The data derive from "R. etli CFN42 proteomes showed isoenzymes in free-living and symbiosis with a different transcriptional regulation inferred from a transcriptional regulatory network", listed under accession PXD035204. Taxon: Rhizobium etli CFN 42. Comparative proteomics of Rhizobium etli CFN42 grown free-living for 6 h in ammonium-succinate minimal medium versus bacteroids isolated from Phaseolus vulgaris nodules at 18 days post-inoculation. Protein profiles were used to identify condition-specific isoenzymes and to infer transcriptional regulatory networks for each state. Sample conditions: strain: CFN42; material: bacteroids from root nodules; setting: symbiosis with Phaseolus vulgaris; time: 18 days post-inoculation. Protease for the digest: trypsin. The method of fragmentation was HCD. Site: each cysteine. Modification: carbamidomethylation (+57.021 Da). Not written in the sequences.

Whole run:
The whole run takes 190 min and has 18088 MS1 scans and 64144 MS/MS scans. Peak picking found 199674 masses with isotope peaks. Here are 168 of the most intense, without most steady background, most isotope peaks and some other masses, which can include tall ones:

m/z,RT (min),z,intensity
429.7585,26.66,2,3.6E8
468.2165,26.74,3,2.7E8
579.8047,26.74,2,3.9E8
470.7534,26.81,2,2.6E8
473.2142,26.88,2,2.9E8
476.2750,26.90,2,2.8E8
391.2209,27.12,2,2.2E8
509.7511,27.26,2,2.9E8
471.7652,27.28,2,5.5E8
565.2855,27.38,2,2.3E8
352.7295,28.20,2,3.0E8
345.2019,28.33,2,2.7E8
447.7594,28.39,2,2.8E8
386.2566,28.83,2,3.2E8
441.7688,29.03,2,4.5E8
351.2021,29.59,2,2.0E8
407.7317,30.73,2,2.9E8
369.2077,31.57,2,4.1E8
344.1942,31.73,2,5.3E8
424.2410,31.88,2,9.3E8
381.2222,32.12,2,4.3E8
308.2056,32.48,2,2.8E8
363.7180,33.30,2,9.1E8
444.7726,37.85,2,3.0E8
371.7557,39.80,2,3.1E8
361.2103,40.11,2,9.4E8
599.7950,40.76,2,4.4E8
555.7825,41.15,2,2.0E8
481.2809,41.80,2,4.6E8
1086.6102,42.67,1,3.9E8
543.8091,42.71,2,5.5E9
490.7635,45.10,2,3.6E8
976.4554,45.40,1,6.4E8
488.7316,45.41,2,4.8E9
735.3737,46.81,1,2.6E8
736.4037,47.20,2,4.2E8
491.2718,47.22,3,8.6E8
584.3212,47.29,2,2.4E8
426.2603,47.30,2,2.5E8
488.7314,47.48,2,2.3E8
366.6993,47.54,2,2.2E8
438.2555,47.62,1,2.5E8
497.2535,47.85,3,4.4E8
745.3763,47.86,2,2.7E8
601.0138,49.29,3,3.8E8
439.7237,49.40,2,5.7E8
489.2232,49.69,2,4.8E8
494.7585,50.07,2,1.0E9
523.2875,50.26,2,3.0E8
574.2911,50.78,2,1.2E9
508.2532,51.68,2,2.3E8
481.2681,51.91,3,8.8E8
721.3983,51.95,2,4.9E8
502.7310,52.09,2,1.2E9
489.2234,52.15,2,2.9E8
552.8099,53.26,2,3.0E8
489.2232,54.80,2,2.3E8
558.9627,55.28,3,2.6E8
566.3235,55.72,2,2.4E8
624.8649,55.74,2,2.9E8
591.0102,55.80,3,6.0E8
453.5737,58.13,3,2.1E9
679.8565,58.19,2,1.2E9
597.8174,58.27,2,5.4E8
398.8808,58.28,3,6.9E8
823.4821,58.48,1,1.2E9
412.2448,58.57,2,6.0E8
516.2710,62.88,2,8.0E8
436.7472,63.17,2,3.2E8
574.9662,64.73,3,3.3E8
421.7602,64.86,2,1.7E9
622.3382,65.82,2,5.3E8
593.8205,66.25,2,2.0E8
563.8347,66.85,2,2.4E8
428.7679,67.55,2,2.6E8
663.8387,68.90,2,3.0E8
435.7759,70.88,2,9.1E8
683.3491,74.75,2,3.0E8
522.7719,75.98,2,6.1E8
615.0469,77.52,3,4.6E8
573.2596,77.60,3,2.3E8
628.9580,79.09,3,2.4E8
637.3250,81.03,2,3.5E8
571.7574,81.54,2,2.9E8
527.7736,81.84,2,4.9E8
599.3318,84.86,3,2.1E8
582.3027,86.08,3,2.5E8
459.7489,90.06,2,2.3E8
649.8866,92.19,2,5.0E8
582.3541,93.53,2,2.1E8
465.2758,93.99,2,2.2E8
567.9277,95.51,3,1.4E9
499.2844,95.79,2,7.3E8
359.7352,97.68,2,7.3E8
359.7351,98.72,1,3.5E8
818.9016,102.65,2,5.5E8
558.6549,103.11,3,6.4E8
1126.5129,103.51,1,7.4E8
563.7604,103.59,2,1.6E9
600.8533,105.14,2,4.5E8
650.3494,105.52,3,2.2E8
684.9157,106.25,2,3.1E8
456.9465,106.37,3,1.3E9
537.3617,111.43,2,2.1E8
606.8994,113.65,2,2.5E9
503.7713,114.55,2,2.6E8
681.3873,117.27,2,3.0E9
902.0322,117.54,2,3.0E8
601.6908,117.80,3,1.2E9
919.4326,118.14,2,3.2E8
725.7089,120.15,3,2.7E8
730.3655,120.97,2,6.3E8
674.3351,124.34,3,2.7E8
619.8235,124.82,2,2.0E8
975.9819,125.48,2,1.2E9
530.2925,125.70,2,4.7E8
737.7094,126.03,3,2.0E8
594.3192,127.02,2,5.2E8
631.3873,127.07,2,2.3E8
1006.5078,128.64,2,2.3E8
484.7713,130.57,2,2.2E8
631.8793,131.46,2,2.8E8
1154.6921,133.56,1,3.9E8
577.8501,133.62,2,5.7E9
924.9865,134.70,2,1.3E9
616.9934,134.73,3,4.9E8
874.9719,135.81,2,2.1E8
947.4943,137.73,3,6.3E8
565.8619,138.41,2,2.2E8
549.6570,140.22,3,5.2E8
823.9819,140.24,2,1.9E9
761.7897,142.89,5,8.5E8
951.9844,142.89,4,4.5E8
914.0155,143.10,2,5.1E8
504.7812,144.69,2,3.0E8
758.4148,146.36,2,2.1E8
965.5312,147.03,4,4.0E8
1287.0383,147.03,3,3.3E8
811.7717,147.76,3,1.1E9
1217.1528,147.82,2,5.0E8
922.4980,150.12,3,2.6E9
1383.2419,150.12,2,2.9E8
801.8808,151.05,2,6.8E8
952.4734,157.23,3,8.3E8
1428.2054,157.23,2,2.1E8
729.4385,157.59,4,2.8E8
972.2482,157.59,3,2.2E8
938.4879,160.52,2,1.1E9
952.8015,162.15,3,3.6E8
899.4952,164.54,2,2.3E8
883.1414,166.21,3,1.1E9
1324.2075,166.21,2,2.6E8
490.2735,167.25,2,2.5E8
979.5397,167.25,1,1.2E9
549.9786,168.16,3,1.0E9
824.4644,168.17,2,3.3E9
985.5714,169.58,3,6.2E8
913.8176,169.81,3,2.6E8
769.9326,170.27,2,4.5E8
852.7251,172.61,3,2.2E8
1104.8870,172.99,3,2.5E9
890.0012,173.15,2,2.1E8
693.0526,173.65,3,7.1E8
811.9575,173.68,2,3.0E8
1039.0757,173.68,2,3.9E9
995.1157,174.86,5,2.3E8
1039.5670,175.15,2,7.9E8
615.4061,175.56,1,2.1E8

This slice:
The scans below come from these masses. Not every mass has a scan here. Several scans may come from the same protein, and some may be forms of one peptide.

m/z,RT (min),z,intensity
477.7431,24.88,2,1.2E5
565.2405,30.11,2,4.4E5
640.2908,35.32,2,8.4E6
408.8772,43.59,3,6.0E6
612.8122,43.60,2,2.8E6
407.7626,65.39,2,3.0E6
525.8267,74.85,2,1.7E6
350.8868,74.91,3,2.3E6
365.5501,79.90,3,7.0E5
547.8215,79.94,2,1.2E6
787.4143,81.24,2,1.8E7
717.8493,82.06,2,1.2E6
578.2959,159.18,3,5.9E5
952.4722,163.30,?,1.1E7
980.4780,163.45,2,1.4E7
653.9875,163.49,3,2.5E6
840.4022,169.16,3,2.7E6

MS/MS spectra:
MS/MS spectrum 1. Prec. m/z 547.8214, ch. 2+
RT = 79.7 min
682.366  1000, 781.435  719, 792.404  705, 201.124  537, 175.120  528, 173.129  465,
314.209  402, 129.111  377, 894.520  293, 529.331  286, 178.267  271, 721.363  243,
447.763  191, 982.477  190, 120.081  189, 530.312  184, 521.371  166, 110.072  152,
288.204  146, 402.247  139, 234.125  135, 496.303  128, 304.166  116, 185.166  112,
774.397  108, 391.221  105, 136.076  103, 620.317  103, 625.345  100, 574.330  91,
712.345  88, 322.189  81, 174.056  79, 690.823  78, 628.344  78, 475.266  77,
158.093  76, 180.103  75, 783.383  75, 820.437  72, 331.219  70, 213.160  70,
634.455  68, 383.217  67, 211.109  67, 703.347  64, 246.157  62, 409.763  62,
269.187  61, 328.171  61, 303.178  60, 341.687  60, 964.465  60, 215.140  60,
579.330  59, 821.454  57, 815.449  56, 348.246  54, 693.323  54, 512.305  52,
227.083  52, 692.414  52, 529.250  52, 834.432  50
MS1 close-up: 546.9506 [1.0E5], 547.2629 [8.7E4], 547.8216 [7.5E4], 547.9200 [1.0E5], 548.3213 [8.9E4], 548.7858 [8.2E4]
Sequence: SLLVGELAHR (confidence 99%)
Protein: histidine kinase (RHE_PF00079, Q2JZL4)
Peak labels: 175.120 -> y1, 383.217 -> y3, 496.303 -> y4, 625.345 -> y5, 682.366 -> y6, 341.687 -> y6²⁺, 781.435 -> y7, 391.221 -> y7²⁺, 894.520 -> y8, 447.763 -> y8²⁺, 201.124 -> b2, 314.209 -> b3, 158.093 -> y1-NH3, 173.129 -> a2, 185.166 -> int(LV-CO), 213.160 -> int(LV), 322.189 -> int(LAH), 110.072 -> imm. H

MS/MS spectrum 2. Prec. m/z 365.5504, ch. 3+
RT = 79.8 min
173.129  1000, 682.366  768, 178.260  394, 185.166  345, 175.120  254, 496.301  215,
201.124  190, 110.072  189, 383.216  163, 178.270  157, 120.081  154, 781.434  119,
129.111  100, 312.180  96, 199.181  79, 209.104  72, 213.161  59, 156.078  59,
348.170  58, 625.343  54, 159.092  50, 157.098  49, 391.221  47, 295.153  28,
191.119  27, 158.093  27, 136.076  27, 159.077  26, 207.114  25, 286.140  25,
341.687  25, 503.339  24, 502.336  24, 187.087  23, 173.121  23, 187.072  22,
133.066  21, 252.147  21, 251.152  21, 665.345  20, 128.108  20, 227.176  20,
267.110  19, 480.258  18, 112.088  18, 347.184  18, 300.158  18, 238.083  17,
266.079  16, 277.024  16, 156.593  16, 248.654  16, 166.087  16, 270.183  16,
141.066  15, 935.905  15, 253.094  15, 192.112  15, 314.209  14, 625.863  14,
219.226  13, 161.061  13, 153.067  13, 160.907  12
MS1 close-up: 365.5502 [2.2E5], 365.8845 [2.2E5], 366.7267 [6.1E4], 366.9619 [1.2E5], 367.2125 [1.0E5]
The same neutral mass as scan 1, in a different charge state and at about the same time. The peaks in common include scan 1's y1, y3, y4, y5, y6, y6²⁺, y7 and y7²⁺.
Sequence: SLLVGELAHR (confidence 99%)
Protein: histidine kinase (RHE_PF00079, Q2JZL4)
Peak labels: 175.120 -> y1, 312.180 -> y2, 156.593 -> y2²⁺, 383.216 -> y3, 192.112 -> y3²⁺, 496.301 -> y4, 248.654 -> y4²⁺, 625.343 -> y5, 682.366 -> y6, 341.687 -> y6²⁺, 781.434 -> y7, 391.221 -> y7²⁺, 201.124 -> b2, 314.209 -> b3, 158.093 -> y1-NH3, 295.153 -> y2-NH3, 665.345 -> y6-NH3, 173.129 -> a2, 157.098 -> int(VG), 159.077 -> int(GE-CO), 185.166 -> int(LV-CO), 187.072 -> int(GE), 199.181 -> int(LL-CO), 209.104 -> int(AH), 213.161 -> int(LV), 227.176 -> int(LL), 270.183 -> int(LVG), 286.140 -> int(VGE), 300.158 -> int(GEL), 110.072 -> imm. H, 112.088 -> imm. R-NH3

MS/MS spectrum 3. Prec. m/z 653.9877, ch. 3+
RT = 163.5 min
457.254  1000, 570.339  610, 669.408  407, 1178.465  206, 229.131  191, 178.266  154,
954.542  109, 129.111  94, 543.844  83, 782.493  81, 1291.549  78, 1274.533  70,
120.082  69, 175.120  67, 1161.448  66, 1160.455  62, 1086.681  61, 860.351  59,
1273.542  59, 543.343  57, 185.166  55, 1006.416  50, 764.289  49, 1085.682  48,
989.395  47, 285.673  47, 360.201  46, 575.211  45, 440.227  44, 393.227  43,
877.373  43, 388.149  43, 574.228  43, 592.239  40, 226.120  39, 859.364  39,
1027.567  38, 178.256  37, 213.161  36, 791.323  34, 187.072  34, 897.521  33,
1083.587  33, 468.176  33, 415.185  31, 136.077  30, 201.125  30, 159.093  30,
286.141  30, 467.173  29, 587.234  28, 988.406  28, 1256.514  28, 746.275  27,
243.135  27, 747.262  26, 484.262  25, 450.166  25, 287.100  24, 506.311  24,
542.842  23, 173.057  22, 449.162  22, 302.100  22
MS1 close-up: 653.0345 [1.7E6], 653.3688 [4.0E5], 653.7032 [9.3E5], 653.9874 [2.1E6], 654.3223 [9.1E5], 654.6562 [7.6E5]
Sequence: DGNTGFGDLEGDLVLPQGR (confidence 99%)
Protein: Probable membrane-bound lytic murein transglycosylase protein (RHE_CH02869, Q2K699)
Peak labels: 175.120 -> y1, 360.201 -> y3, 457.254 -> y4, 229.131 -> y4²⁺, 570.339 -> y5, 285.673 -> y5²⁺, 669.408 -> y6, 782.493 -> y7, 897.521 -> y8, 954.542 -> y9, 1083.587 -> y10, 173.057 -> b2, 287.100 -> b3, 388.149 -> b4, 592.239 -> b6, 764.289 -> b8, 877.373 -> b9, 1006.416 -> b10, 1178.465 -> b12, 1291.549 -> b13, 440.227 -> y4-NH3, 574.228 -> b6-H2O, 575.211 -> b6-NH3, 746.275 -> b8-H2O, 747.262 -> b8-NH3, 859.364 -> b9-H2O, 860.351 -> b9-NH3, 988.406 -> b10-H2O, 989.395 -> b10-NH3, 1160.455 -> b12-H2O, 1161.448 -> b12-NH3, 1273.542 -> b13-H2O, 1274.533 -> b13-NH3, 185.166 -> int(LV-CO), 187.072 -> int(EG), 213.161 -> int(LV), 226.120 -> int(PQ), 243.135 -> int(LE), 286.141 -> int(GDL), 302.100 -> int(EGD), 415.185 -> int(GDLE), 120.082 -> imm. F

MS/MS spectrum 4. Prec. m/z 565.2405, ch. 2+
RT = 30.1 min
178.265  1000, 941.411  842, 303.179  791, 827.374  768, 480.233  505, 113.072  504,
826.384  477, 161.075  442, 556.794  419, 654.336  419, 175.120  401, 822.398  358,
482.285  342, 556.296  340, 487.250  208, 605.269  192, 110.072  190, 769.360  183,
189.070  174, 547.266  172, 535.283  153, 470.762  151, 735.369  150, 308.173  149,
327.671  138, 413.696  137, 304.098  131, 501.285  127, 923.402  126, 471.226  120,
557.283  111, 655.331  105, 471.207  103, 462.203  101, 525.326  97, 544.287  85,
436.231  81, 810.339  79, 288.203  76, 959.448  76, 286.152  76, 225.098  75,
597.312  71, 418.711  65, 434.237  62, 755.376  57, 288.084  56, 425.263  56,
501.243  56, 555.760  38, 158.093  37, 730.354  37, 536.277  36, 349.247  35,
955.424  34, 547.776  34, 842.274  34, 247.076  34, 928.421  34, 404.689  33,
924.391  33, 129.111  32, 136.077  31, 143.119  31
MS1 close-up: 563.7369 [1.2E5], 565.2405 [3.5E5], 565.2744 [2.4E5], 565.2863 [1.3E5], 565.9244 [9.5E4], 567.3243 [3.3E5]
Sequence: GMDGDGDGHIR (confidence 99%)
Protein: Probable membrane-bound lytic murein transglycosylase protein (RHE_CH02869, Q2K699)
Peak labels: 175.120 -> y1, 288.203 -> y2, 425.263 -> y3, 482.285 -> y4, 597.312 -> y5, 654.336 -> y6, 327.671 -> y6²⁺, 769.360 -> y7, 826.384 -> y8, 413.696 -> y8²⁺, 941.411 -> y9, 471.207 -> y9²⁺, 189.070 -> b2, 304.098 -> b3, 842.274 -> b9, 158.093 -> y1-NH3, 404.689 -> y8-H2O²⁺, 923.402 -> y9-H2O, 924.391 -> y9-NH3, 462.203 -> y9-H2O²⁺, 161.075 -> a2, 288.084 -> int(DGD), 308.173 -> int(GHI), 110.072 -> imm. H

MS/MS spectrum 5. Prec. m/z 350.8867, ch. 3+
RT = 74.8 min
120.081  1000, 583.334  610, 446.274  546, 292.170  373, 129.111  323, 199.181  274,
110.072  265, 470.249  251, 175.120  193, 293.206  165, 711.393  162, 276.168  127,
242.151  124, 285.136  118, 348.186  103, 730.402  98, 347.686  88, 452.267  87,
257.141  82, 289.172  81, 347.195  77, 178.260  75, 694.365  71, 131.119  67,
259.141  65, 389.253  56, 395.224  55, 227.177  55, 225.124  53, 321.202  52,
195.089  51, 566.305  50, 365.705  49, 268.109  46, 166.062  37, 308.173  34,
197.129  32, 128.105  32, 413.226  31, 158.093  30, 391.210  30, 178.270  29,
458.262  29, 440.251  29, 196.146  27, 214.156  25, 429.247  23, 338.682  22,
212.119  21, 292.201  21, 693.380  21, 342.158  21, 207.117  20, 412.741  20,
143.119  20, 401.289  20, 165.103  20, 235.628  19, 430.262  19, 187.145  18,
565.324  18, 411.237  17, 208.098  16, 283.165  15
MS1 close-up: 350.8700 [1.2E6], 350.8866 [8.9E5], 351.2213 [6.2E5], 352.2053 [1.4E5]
Sequence: LLLQLGHTR (confidence 99%)
Protein: Transcriptional regulator protein, LacI family (aglR, Q2KCC5)
Peak labels: 175.120 -> y1, 276.168 -> y2, 413.226 -> y3, 207.117 -> y3²⁺, 470.249 -> y4, 235.628 -> y4²⁺, 583.334 -> y5, 292.170 -> y5²⁺, 711.393 -> y6, 412.741 -> y7²⁺, 227.177 -> b2, 158.093 -> y1-NH3, 259.141 -> y2-NH3, 565.324 -> y5-H2O, 566.305 -> y5-NH3, 283.165 -> y5-H2O²⁺, 693.380 -> y6-H2O, 694.365 -> y6-NH3, 347.195 -> y6-H2O²⁺, 347.686 -> y6-NH3²⁺, 430.262 -> b8-NH3²⁺, 199.181 -> a2, 195.089 -> int(GH), 214.156 -> int(LQ-CO), 242.151 -> int(LQ), 308.173 -> int(LGH), 110.072 -> imm. H

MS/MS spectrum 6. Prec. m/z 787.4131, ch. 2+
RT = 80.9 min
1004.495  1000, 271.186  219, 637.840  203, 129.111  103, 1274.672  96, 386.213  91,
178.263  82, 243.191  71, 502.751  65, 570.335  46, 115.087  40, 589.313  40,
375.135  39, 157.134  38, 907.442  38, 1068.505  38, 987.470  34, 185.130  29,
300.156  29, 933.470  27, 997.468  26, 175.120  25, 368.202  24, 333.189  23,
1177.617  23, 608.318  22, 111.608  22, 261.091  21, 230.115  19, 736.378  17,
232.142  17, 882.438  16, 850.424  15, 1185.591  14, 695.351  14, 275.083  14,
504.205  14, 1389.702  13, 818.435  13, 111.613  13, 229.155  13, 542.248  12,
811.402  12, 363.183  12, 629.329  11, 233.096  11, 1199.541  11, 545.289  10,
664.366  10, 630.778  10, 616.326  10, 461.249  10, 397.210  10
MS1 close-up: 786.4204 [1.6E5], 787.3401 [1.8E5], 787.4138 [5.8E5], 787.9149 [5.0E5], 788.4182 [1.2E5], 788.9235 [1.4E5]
Sequence: unidentified

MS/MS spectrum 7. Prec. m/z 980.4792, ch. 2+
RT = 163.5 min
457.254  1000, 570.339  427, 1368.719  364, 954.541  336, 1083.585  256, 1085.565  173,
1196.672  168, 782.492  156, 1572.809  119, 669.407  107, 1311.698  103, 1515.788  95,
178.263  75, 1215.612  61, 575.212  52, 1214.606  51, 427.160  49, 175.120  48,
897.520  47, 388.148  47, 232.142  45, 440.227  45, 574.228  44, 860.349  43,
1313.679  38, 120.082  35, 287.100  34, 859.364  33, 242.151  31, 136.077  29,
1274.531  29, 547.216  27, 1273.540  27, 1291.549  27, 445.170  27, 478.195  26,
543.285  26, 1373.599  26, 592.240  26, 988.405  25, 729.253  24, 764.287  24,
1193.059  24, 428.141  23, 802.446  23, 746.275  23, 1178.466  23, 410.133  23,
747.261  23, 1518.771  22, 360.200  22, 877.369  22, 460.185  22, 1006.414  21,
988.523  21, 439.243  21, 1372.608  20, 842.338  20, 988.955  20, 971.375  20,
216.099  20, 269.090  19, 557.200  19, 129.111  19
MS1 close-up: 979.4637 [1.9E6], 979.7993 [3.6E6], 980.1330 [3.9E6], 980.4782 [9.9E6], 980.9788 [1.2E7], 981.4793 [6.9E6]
Same neutral mass as scan 3, at another charge and at about the same time. Shared peaks include scan 3's y3, y4, y5, y6, y7, y8, y9 and y10.
Sequence: DGNTGFGDLEGDLVLPQGR (confidence 99%)
Protein: Probable membrane-bound lytic murein transglycosylase protein (RHE_CH02869, Q2K699)
Peak labels: 175.120 -> y1, 232.142 -> y2, 360.200 -> y3, 457.254 -> y4, 570.339 -> y5, 669.407 -> y6, 782.492 -> y7, 897.520 -> y8, 954.541 -> y9, 1083.585 -> y10, 1196.672 -> y11, 1311.698 -> y12, 1368.719 -> y13, 1515.788 -> y14, 1572.809 -> y15, 287.100 -> b3, 388.148 -> b4, 445.170 -> b5, 592.240 -> b6, 764.287 -> b8, 877.369 -> b9, 1006.414 -> b10, 1178.466 -> b12, 1291.549 -> b13, 439.243 -> y4-H2O, 440.227 -> y4-NH3, 269.090 -> b3-H2O, 427.160 -> b5-H2O, 428.141 -> b5-NH3, 574.228 -> b6-H2O, 575.212 -> b6-NH3, 746.275 -> b8-H2O, 747.261 -> b8-NH3, 859.364 -> b9-H2O, 860.349 -> b9-NH3, 988.405 -> b10-H2O, 1273.540 -> b13-H2O, 1274.531 -> b13-NH3, 1372.608 -> b14-H2O, 1373.599 -> b14-NH3, 216.099 -> int(NT), 120.082 -> imm. F
Probably mixed in: SPHFAPGMYSCLAGFVEPGETIENAVR, charge 3, m/z 979.47; its peaks: 802.446 -> y7, 1085.565 -> y10, 1214.606 -> y11, 1313.679 -> y12

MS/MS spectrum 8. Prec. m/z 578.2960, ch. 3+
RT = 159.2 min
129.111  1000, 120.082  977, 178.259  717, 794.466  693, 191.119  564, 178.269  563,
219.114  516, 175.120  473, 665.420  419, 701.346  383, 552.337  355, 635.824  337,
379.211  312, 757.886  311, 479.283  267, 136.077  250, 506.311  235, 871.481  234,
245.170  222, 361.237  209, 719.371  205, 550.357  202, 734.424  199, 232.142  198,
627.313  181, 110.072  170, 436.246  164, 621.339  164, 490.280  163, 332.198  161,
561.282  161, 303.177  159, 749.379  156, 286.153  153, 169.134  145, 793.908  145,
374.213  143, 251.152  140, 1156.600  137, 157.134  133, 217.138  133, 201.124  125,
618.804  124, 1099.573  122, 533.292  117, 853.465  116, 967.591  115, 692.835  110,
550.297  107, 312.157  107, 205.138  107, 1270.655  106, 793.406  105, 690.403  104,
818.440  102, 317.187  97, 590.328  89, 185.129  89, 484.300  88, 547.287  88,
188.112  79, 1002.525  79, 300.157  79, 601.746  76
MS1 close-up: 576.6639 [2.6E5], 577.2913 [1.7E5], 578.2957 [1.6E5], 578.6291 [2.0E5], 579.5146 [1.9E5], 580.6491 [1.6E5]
Sequence: FALMNGPMHLDFAIR (confidence 99%)
Protein: Transcriptional regulator protein, LacI family (aglR, Q2KCC5)
Peak labels: 175.120 -> y1, 506.311 -> y4, 621.339 -> y5, 734.424 -> y6, 871.481 -> y7, 436.246 -> y7²⁺, 1002.525 -> y8, 1099.573 -> y9, 550.297 -> y9²⁺, 1156.600 -> y10, 635.824 -> y11²⁺, 701.346 -> y12²⁺, 757.886 -> y13²⁺, 793.406 -> y14²⁺, 219.114 -> b2, 332.198 -> b3, 853.465 -> y7-H2O, 627.313 -> y11-NH3²⁺, 692.835 -> y12-NH3²⁺, 749.379 -> y13-NH3²⁺, 191.119 -> a2, 157.134 -> int(AL-CO), 185.129 -> int(AL), 251.152 -> int(HL), 110.072 -> imm. H, 120.082 -> imm. F, 793.908 -> y14²⁺+i

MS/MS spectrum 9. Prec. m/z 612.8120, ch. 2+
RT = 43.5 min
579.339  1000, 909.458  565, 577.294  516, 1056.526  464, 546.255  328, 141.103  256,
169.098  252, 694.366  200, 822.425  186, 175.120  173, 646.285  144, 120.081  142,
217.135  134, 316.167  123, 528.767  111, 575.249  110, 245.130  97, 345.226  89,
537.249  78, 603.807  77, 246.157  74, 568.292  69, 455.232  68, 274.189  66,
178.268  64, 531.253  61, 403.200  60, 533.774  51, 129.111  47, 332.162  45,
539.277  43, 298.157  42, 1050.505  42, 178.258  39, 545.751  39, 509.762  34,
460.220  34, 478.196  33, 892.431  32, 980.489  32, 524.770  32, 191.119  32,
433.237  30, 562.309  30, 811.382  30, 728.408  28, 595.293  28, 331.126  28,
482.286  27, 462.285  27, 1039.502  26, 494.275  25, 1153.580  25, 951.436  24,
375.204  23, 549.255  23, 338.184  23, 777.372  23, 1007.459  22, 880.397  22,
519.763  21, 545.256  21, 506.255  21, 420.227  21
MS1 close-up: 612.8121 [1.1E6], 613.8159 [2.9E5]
Sequence: APFSQDPHAVR (confidence 99%)
Protein: Transcriptional regulator with XRE-family HTH domain (GGE46_005201, A0A7W6ZM49)
Peak labels: 175.120 -> y1, 274.189 -> y2, 345.226 -> y3, 482.286 -> y4, 579.339 -> y5, 694.366 -> y6, 822.425 -> y7, 909.458 -> y8, 455.232 -> y8²⁺, 1056.526 -> y9, 528.767 -> y9²⁺, 1153.580 -> y10, 577.294 -> y10²⁺, 169.098 -> b2, 316.167 -> b3, 403.200 -> b4, 531.253 -> b5, 646.285 -> b6, 880.397 -> b8, 951.436 -> b9, 1050.505 -> b10, 562.309 -> y5-NH3, 892.431 -> y8-NH3, 1039.502 -> y9-NH3, 519.763 -> y9-H2O²⁺, 568.292 -> y10-H2O²⁺, 298.157 -> b3-H2O, 141.103 -> a2, 375.204 -> a4, 603.807 -> precursor-H2O²⁺, 217.135 -> int(PF-CO), 245.130 -> int(PF), 331.126 -> int(SQD), 332.162 -> int(PFS), 460.220 -> int(PFSQ), 478.196 -> int(FSQD), 575.249 -> int(PFSQD), 120.081 -> imm. F

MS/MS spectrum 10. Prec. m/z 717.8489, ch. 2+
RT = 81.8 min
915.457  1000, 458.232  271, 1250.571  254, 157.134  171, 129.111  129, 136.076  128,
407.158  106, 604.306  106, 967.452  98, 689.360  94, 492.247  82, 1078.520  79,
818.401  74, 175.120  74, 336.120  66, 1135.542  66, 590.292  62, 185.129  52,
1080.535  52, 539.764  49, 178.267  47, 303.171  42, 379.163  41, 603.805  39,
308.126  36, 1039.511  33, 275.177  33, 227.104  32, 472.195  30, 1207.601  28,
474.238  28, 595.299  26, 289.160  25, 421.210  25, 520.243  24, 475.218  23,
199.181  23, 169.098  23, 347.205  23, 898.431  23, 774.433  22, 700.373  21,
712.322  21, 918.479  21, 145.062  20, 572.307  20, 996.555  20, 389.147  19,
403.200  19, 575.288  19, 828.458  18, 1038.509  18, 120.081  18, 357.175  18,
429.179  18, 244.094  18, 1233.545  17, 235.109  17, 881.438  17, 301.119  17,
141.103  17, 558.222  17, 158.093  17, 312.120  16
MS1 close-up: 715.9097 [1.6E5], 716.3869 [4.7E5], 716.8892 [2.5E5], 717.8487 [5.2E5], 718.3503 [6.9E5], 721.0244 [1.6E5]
Sequence: ALN(+0.98)GYPEVNEATR (confidence 99%)
Protein: Transcriptional regulator protein, LacI family (aglR, Q2KCC5)
Peak labels: 175.120 -> y1, 347.205 -> y3, 590.292 -> y5, 689.360 -> y6, 818.401 -> y7, 915.457 -> y8, 458.232 -> y8²⁺, 1078.520 -> y9, 539.764 -> y9²⁺, 1135.542 -> y10, 1250.571 -> y11, 185.129 -> b2, 357.175 -> b4, 520.243 -> b5, 158.093 -> y1-NH3, 898.431 -> y8-NH3, 1233.545 -> y11-NH3, 157.134 -> a2, 492.247 -> a5, 227.104 -> int(PE), 244.094 -> int(NE), 336.120 -> int(N(+0.98)GY), 136.076 -> imm. Y

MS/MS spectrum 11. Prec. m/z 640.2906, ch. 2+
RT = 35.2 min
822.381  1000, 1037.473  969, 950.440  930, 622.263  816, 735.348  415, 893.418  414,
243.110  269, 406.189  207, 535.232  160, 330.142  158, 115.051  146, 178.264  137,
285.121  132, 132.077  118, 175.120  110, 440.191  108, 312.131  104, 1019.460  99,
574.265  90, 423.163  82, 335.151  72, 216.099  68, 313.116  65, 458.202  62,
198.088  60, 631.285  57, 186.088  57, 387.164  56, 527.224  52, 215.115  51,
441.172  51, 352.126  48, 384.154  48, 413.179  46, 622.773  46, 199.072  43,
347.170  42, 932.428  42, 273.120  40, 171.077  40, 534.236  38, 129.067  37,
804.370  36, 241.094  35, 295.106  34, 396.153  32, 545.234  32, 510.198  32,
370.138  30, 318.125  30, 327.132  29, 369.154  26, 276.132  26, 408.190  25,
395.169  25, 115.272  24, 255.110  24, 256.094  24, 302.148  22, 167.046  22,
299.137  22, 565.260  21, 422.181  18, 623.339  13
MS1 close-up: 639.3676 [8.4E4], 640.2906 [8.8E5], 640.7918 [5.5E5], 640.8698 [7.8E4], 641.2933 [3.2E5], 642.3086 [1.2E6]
Sequence: GGQSGASISEACR (confidence 99%)
Protein: Uncharacterized protein (RHE_CH01778, Q2K9B3)
Peak labels: 175.120 -> y1, 335.151 -> y2, 406.189 -> y3, 535.232 -> y4, 622.263 -> y5, 735.348 -> y6, 822.381 -> y7, 893.418 -> y8, 950.440 -> y9, 1037.473 -> y10, 115.051 -> b2, 243.110 -> b3, 330.142 -> b4, 387.164 -> b5, 458.202 -> b6, 545.234 -> b7, 318.125 -> y2-NH3, 804.370 -> y7-H2O, 932.428 -> y9-H2O, 1019.460 -> y10-H2O, 574.265 -> y11-H2O²⁺, 312.131 -> b4-H2O, 313.116 -> b4-NH3, 369.154 -> b5-H2O, 370.138 -> b5-NH3, 440.191 -> b6-H2O, 441.172 -> b6-NH3, 527.224 -> b7-H2O, 215.115 -> a3, 302.148 -> a4, 631.285 -> precursor-H2O²⁺, 129.067 -> int(GA), 186.088 -> int(GQ), 198.088 -> int(QS-H2O), 216.099 -> int(QS), 255.110 -> int(GQS-H2O), 273.120 -> int(GQS)

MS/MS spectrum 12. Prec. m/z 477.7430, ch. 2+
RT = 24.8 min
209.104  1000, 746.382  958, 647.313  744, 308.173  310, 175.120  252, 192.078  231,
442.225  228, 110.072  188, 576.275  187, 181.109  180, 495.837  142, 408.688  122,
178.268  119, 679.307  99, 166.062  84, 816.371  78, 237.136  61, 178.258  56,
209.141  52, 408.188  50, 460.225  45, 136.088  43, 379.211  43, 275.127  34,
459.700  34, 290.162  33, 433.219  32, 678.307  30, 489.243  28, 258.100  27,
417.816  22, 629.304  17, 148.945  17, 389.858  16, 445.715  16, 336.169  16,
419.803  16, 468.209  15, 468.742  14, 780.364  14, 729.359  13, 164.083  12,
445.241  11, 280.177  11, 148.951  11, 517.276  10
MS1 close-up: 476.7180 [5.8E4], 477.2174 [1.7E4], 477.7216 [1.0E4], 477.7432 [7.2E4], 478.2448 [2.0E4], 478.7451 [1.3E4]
Sequence: AHVASQADR (confidence 99%)
Protein: histidine kinase (RHE_PF00079, Q2JZL4)
Peak labels: 175.120 -> y1, 489.243 -> y4, 576.275 -> y5, 647.313 -> y6, 746.382 -> y7, 442.225 -> y8²⁺, 209.104 -> b2, 308.173 -> b3, 379.211 -> b4, 780.364 -> b8, 629.304 -> y6-H2O, 729.359 -> y7-NH3, 433.219 -> y8-H2O²⁺, 290.162 -> b3-H2O, 181.109 -> a2, 280.177 -> a3, 468.742 -> precursor-H2O²⁺, 209.141 -> int(HV-CO), 237.136 -> int(HV), 110.072 -> imm. H

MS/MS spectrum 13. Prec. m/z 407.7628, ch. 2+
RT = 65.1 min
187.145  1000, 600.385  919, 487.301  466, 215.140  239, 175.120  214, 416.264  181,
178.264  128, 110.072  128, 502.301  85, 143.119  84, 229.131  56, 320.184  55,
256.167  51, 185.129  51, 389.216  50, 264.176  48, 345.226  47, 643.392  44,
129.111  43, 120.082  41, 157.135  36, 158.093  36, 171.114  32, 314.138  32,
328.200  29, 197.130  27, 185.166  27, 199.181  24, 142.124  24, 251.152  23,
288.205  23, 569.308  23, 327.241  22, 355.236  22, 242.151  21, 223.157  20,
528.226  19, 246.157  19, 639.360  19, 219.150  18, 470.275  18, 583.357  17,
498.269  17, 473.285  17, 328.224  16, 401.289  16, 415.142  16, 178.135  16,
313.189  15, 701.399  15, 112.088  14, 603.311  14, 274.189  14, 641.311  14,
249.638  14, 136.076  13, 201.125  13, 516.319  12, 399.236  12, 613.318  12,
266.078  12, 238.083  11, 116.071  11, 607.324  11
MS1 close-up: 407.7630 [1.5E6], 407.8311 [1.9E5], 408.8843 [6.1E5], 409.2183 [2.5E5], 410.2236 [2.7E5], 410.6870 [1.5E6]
Sequence: TIIAAVAR (confidence 99%)
Protein: Dihydrofolate reductase (folA, Q2K6G9)
Peak labels: 175.120 -> y1, 246.157 -> y2, 345.226 -> y3, 416.264 -> y4, 487.301 -> y5, 600.385 -> y6, 215.140 -> b2, 328.224 -> b3, 158.093 -> y1-NH3, 229.131 -> y2-NH3, 328.200 -> y3-NH3, 399.236 -> y4-NH3, 470.275 -> y5-NH3, 583.357 -> y6-NH3, 197.130 -> b2-H2O, 187.145 -> a2, 143.119 -> int(AV-CO), 157.135 -> int(IA-CO), 171.114 -> int(AV), 185.129 -> int(IA), 242.151 -> int(AAV), 256.167 -> int(IAA), 313.189 -> int(AAVA), 355.236 -> int(IAAV), 112.088 -> imm. R-NH3

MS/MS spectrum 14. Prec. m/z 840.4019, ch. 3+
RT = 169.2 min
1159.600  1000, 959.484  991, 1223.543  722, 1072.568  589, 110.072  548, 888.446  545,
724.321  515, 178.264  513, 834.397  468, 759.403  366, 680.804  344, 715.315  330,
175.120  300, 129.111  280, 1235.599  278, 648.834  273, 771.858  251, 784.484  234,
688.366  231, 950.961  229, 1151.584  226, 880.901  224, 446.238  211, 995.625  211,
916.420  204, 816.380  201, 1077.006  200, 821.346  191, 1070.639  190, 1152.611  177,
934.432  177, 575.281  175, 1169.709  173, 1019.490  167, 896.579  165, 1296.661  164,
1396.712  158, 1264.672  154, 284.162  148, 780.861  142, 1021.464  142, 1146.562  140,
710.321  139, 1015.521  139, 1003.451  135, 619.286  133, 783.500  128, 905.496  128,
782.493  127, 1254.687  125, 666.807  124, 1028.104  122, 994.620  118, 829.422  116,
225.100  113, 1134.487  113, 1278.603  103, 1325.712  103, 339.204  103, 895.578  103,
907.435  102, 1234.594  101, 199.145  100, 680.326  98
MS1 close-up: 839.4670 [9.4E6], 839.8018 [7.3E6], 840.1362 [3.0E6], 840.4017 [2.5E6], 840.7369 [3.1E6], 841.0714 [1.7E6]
Sequence: (-17.03)-QAAIDHSDISMAHSLAEALEAAER (confidence 99%)
Protein: Dihydrofolate reductase (folA, Q2K6G9)
Peak labels: 175.120 -> y1, 446.238 -> y4, 575.281 -> y5, 688.366 -> y6, 759.403 -> y7, 888.446 -> y8, 959.484 -> y9, 1072.568 -> y10, 1159.600 -> y11, 1296.661 -> y12, 648.834 -> y12²⁺, 950.961 -> y18²⁺, 1019.490 -> y19²⁺, 1077.006 -> y20²⁺, 619.286 -> b6, 821.346 -> b8, 934.432 -> b9, 1021.464 -> b10, 1223.543 -> b12, 680.804 -> b13²⁺, 724.321 -> b14²⁺, 780.861 -> b15²⁺, 816.380 -> b16²⁺, 880.901 -> b17²⁺, 916.420 -> b18²⁺, 1003.451 -> b10-H2O, 1134.487 -> b11-H2O, 715.315 -> b14-H2O²⁺, 771.858 -> b15-H2O²⁺, 834.397 -> precursor-H2O³⁺, 225.100 -> int(HS), 110.072 -> imm. H

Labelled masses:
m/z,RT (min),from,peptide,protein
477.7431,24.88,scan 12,AHVASQADR,histidine kinase (Q2JZL4)
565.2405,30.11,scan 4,GMDGDGDGHIR,Probable membrane-bound lytic murein transglycosylase protein (Q2K699)
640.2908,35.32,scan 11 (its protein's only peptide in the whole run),GGQSGASISEACR,Uncharacterized protein (Q2K9B3) (rests on one peptide)
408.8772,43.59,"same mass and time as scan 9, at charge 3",APFSQDPHAVR,Transcriptional regulator with XRE-family HTH domain (A0A7W6ZM49)
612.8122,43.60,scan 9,APFSQDPHAVR,Transcriptional regulator with XRE-family HTH domain (A0A7W6ZM49)
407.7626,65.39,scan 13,TIIAAVAR,folA
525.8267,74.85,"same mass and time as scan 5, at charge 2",LLLQLGHTR,aglR
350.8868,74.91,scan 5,LLLQLGHTR,aglR
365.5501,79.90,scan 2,SLLVGELAHR,histidine kinase (Q2JZL4)
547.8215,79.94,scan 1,SLLVGELAHR,histidine kinase (Q2JZL4)
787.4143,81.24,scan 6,unassigned,-
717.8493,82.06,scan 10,ALN(+0.98)GYPEVNEATR,aglR
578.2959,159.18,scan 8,FALMNGPMHLDFAIR,aglR
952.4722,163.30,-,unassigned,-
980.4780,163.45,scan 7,DGNTGFGDLEGDLVLPQGR,Probable membrane-bound lytic murein transglycosylase protein (Q2K699)
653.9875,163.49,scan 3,DGNTGFGDLEGDLVLPQGR,Probable membrane-bound lytic murein transglycosylase protein (Q2K699)
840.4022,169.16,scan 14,(-17.03)-QAAIDHSDISMAHSLAEALEAAER,folA

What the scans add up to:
- Scans 1, 2 and 12: 2 peptides of histidine kinase (RHE_PF00079, Q2JZL4). These scans cover residues 357-366 and 427-435 of its 557 residues.
- Scans 3, 4 and 7: 2 peptides of Probable membrane-bound lytic murein transglycosylase protein (RHE_CH02869, Q2K699). These scans cover residues 210-220 and 282-300 of its 406 residues.
- Scans 5, 8 and 10: 3 peptides of Transcriptional regulator protein, LacI family (aglR, Q2KCC5). These scans cover residues 20-32 and 173-196 of its 342 residues.
- Scans 13 and 14: 2 peptides of Dihydrofolate reductase (folA, Q2K6G9). These scans cover residues 7-14 and 69-92 of its 172 residues.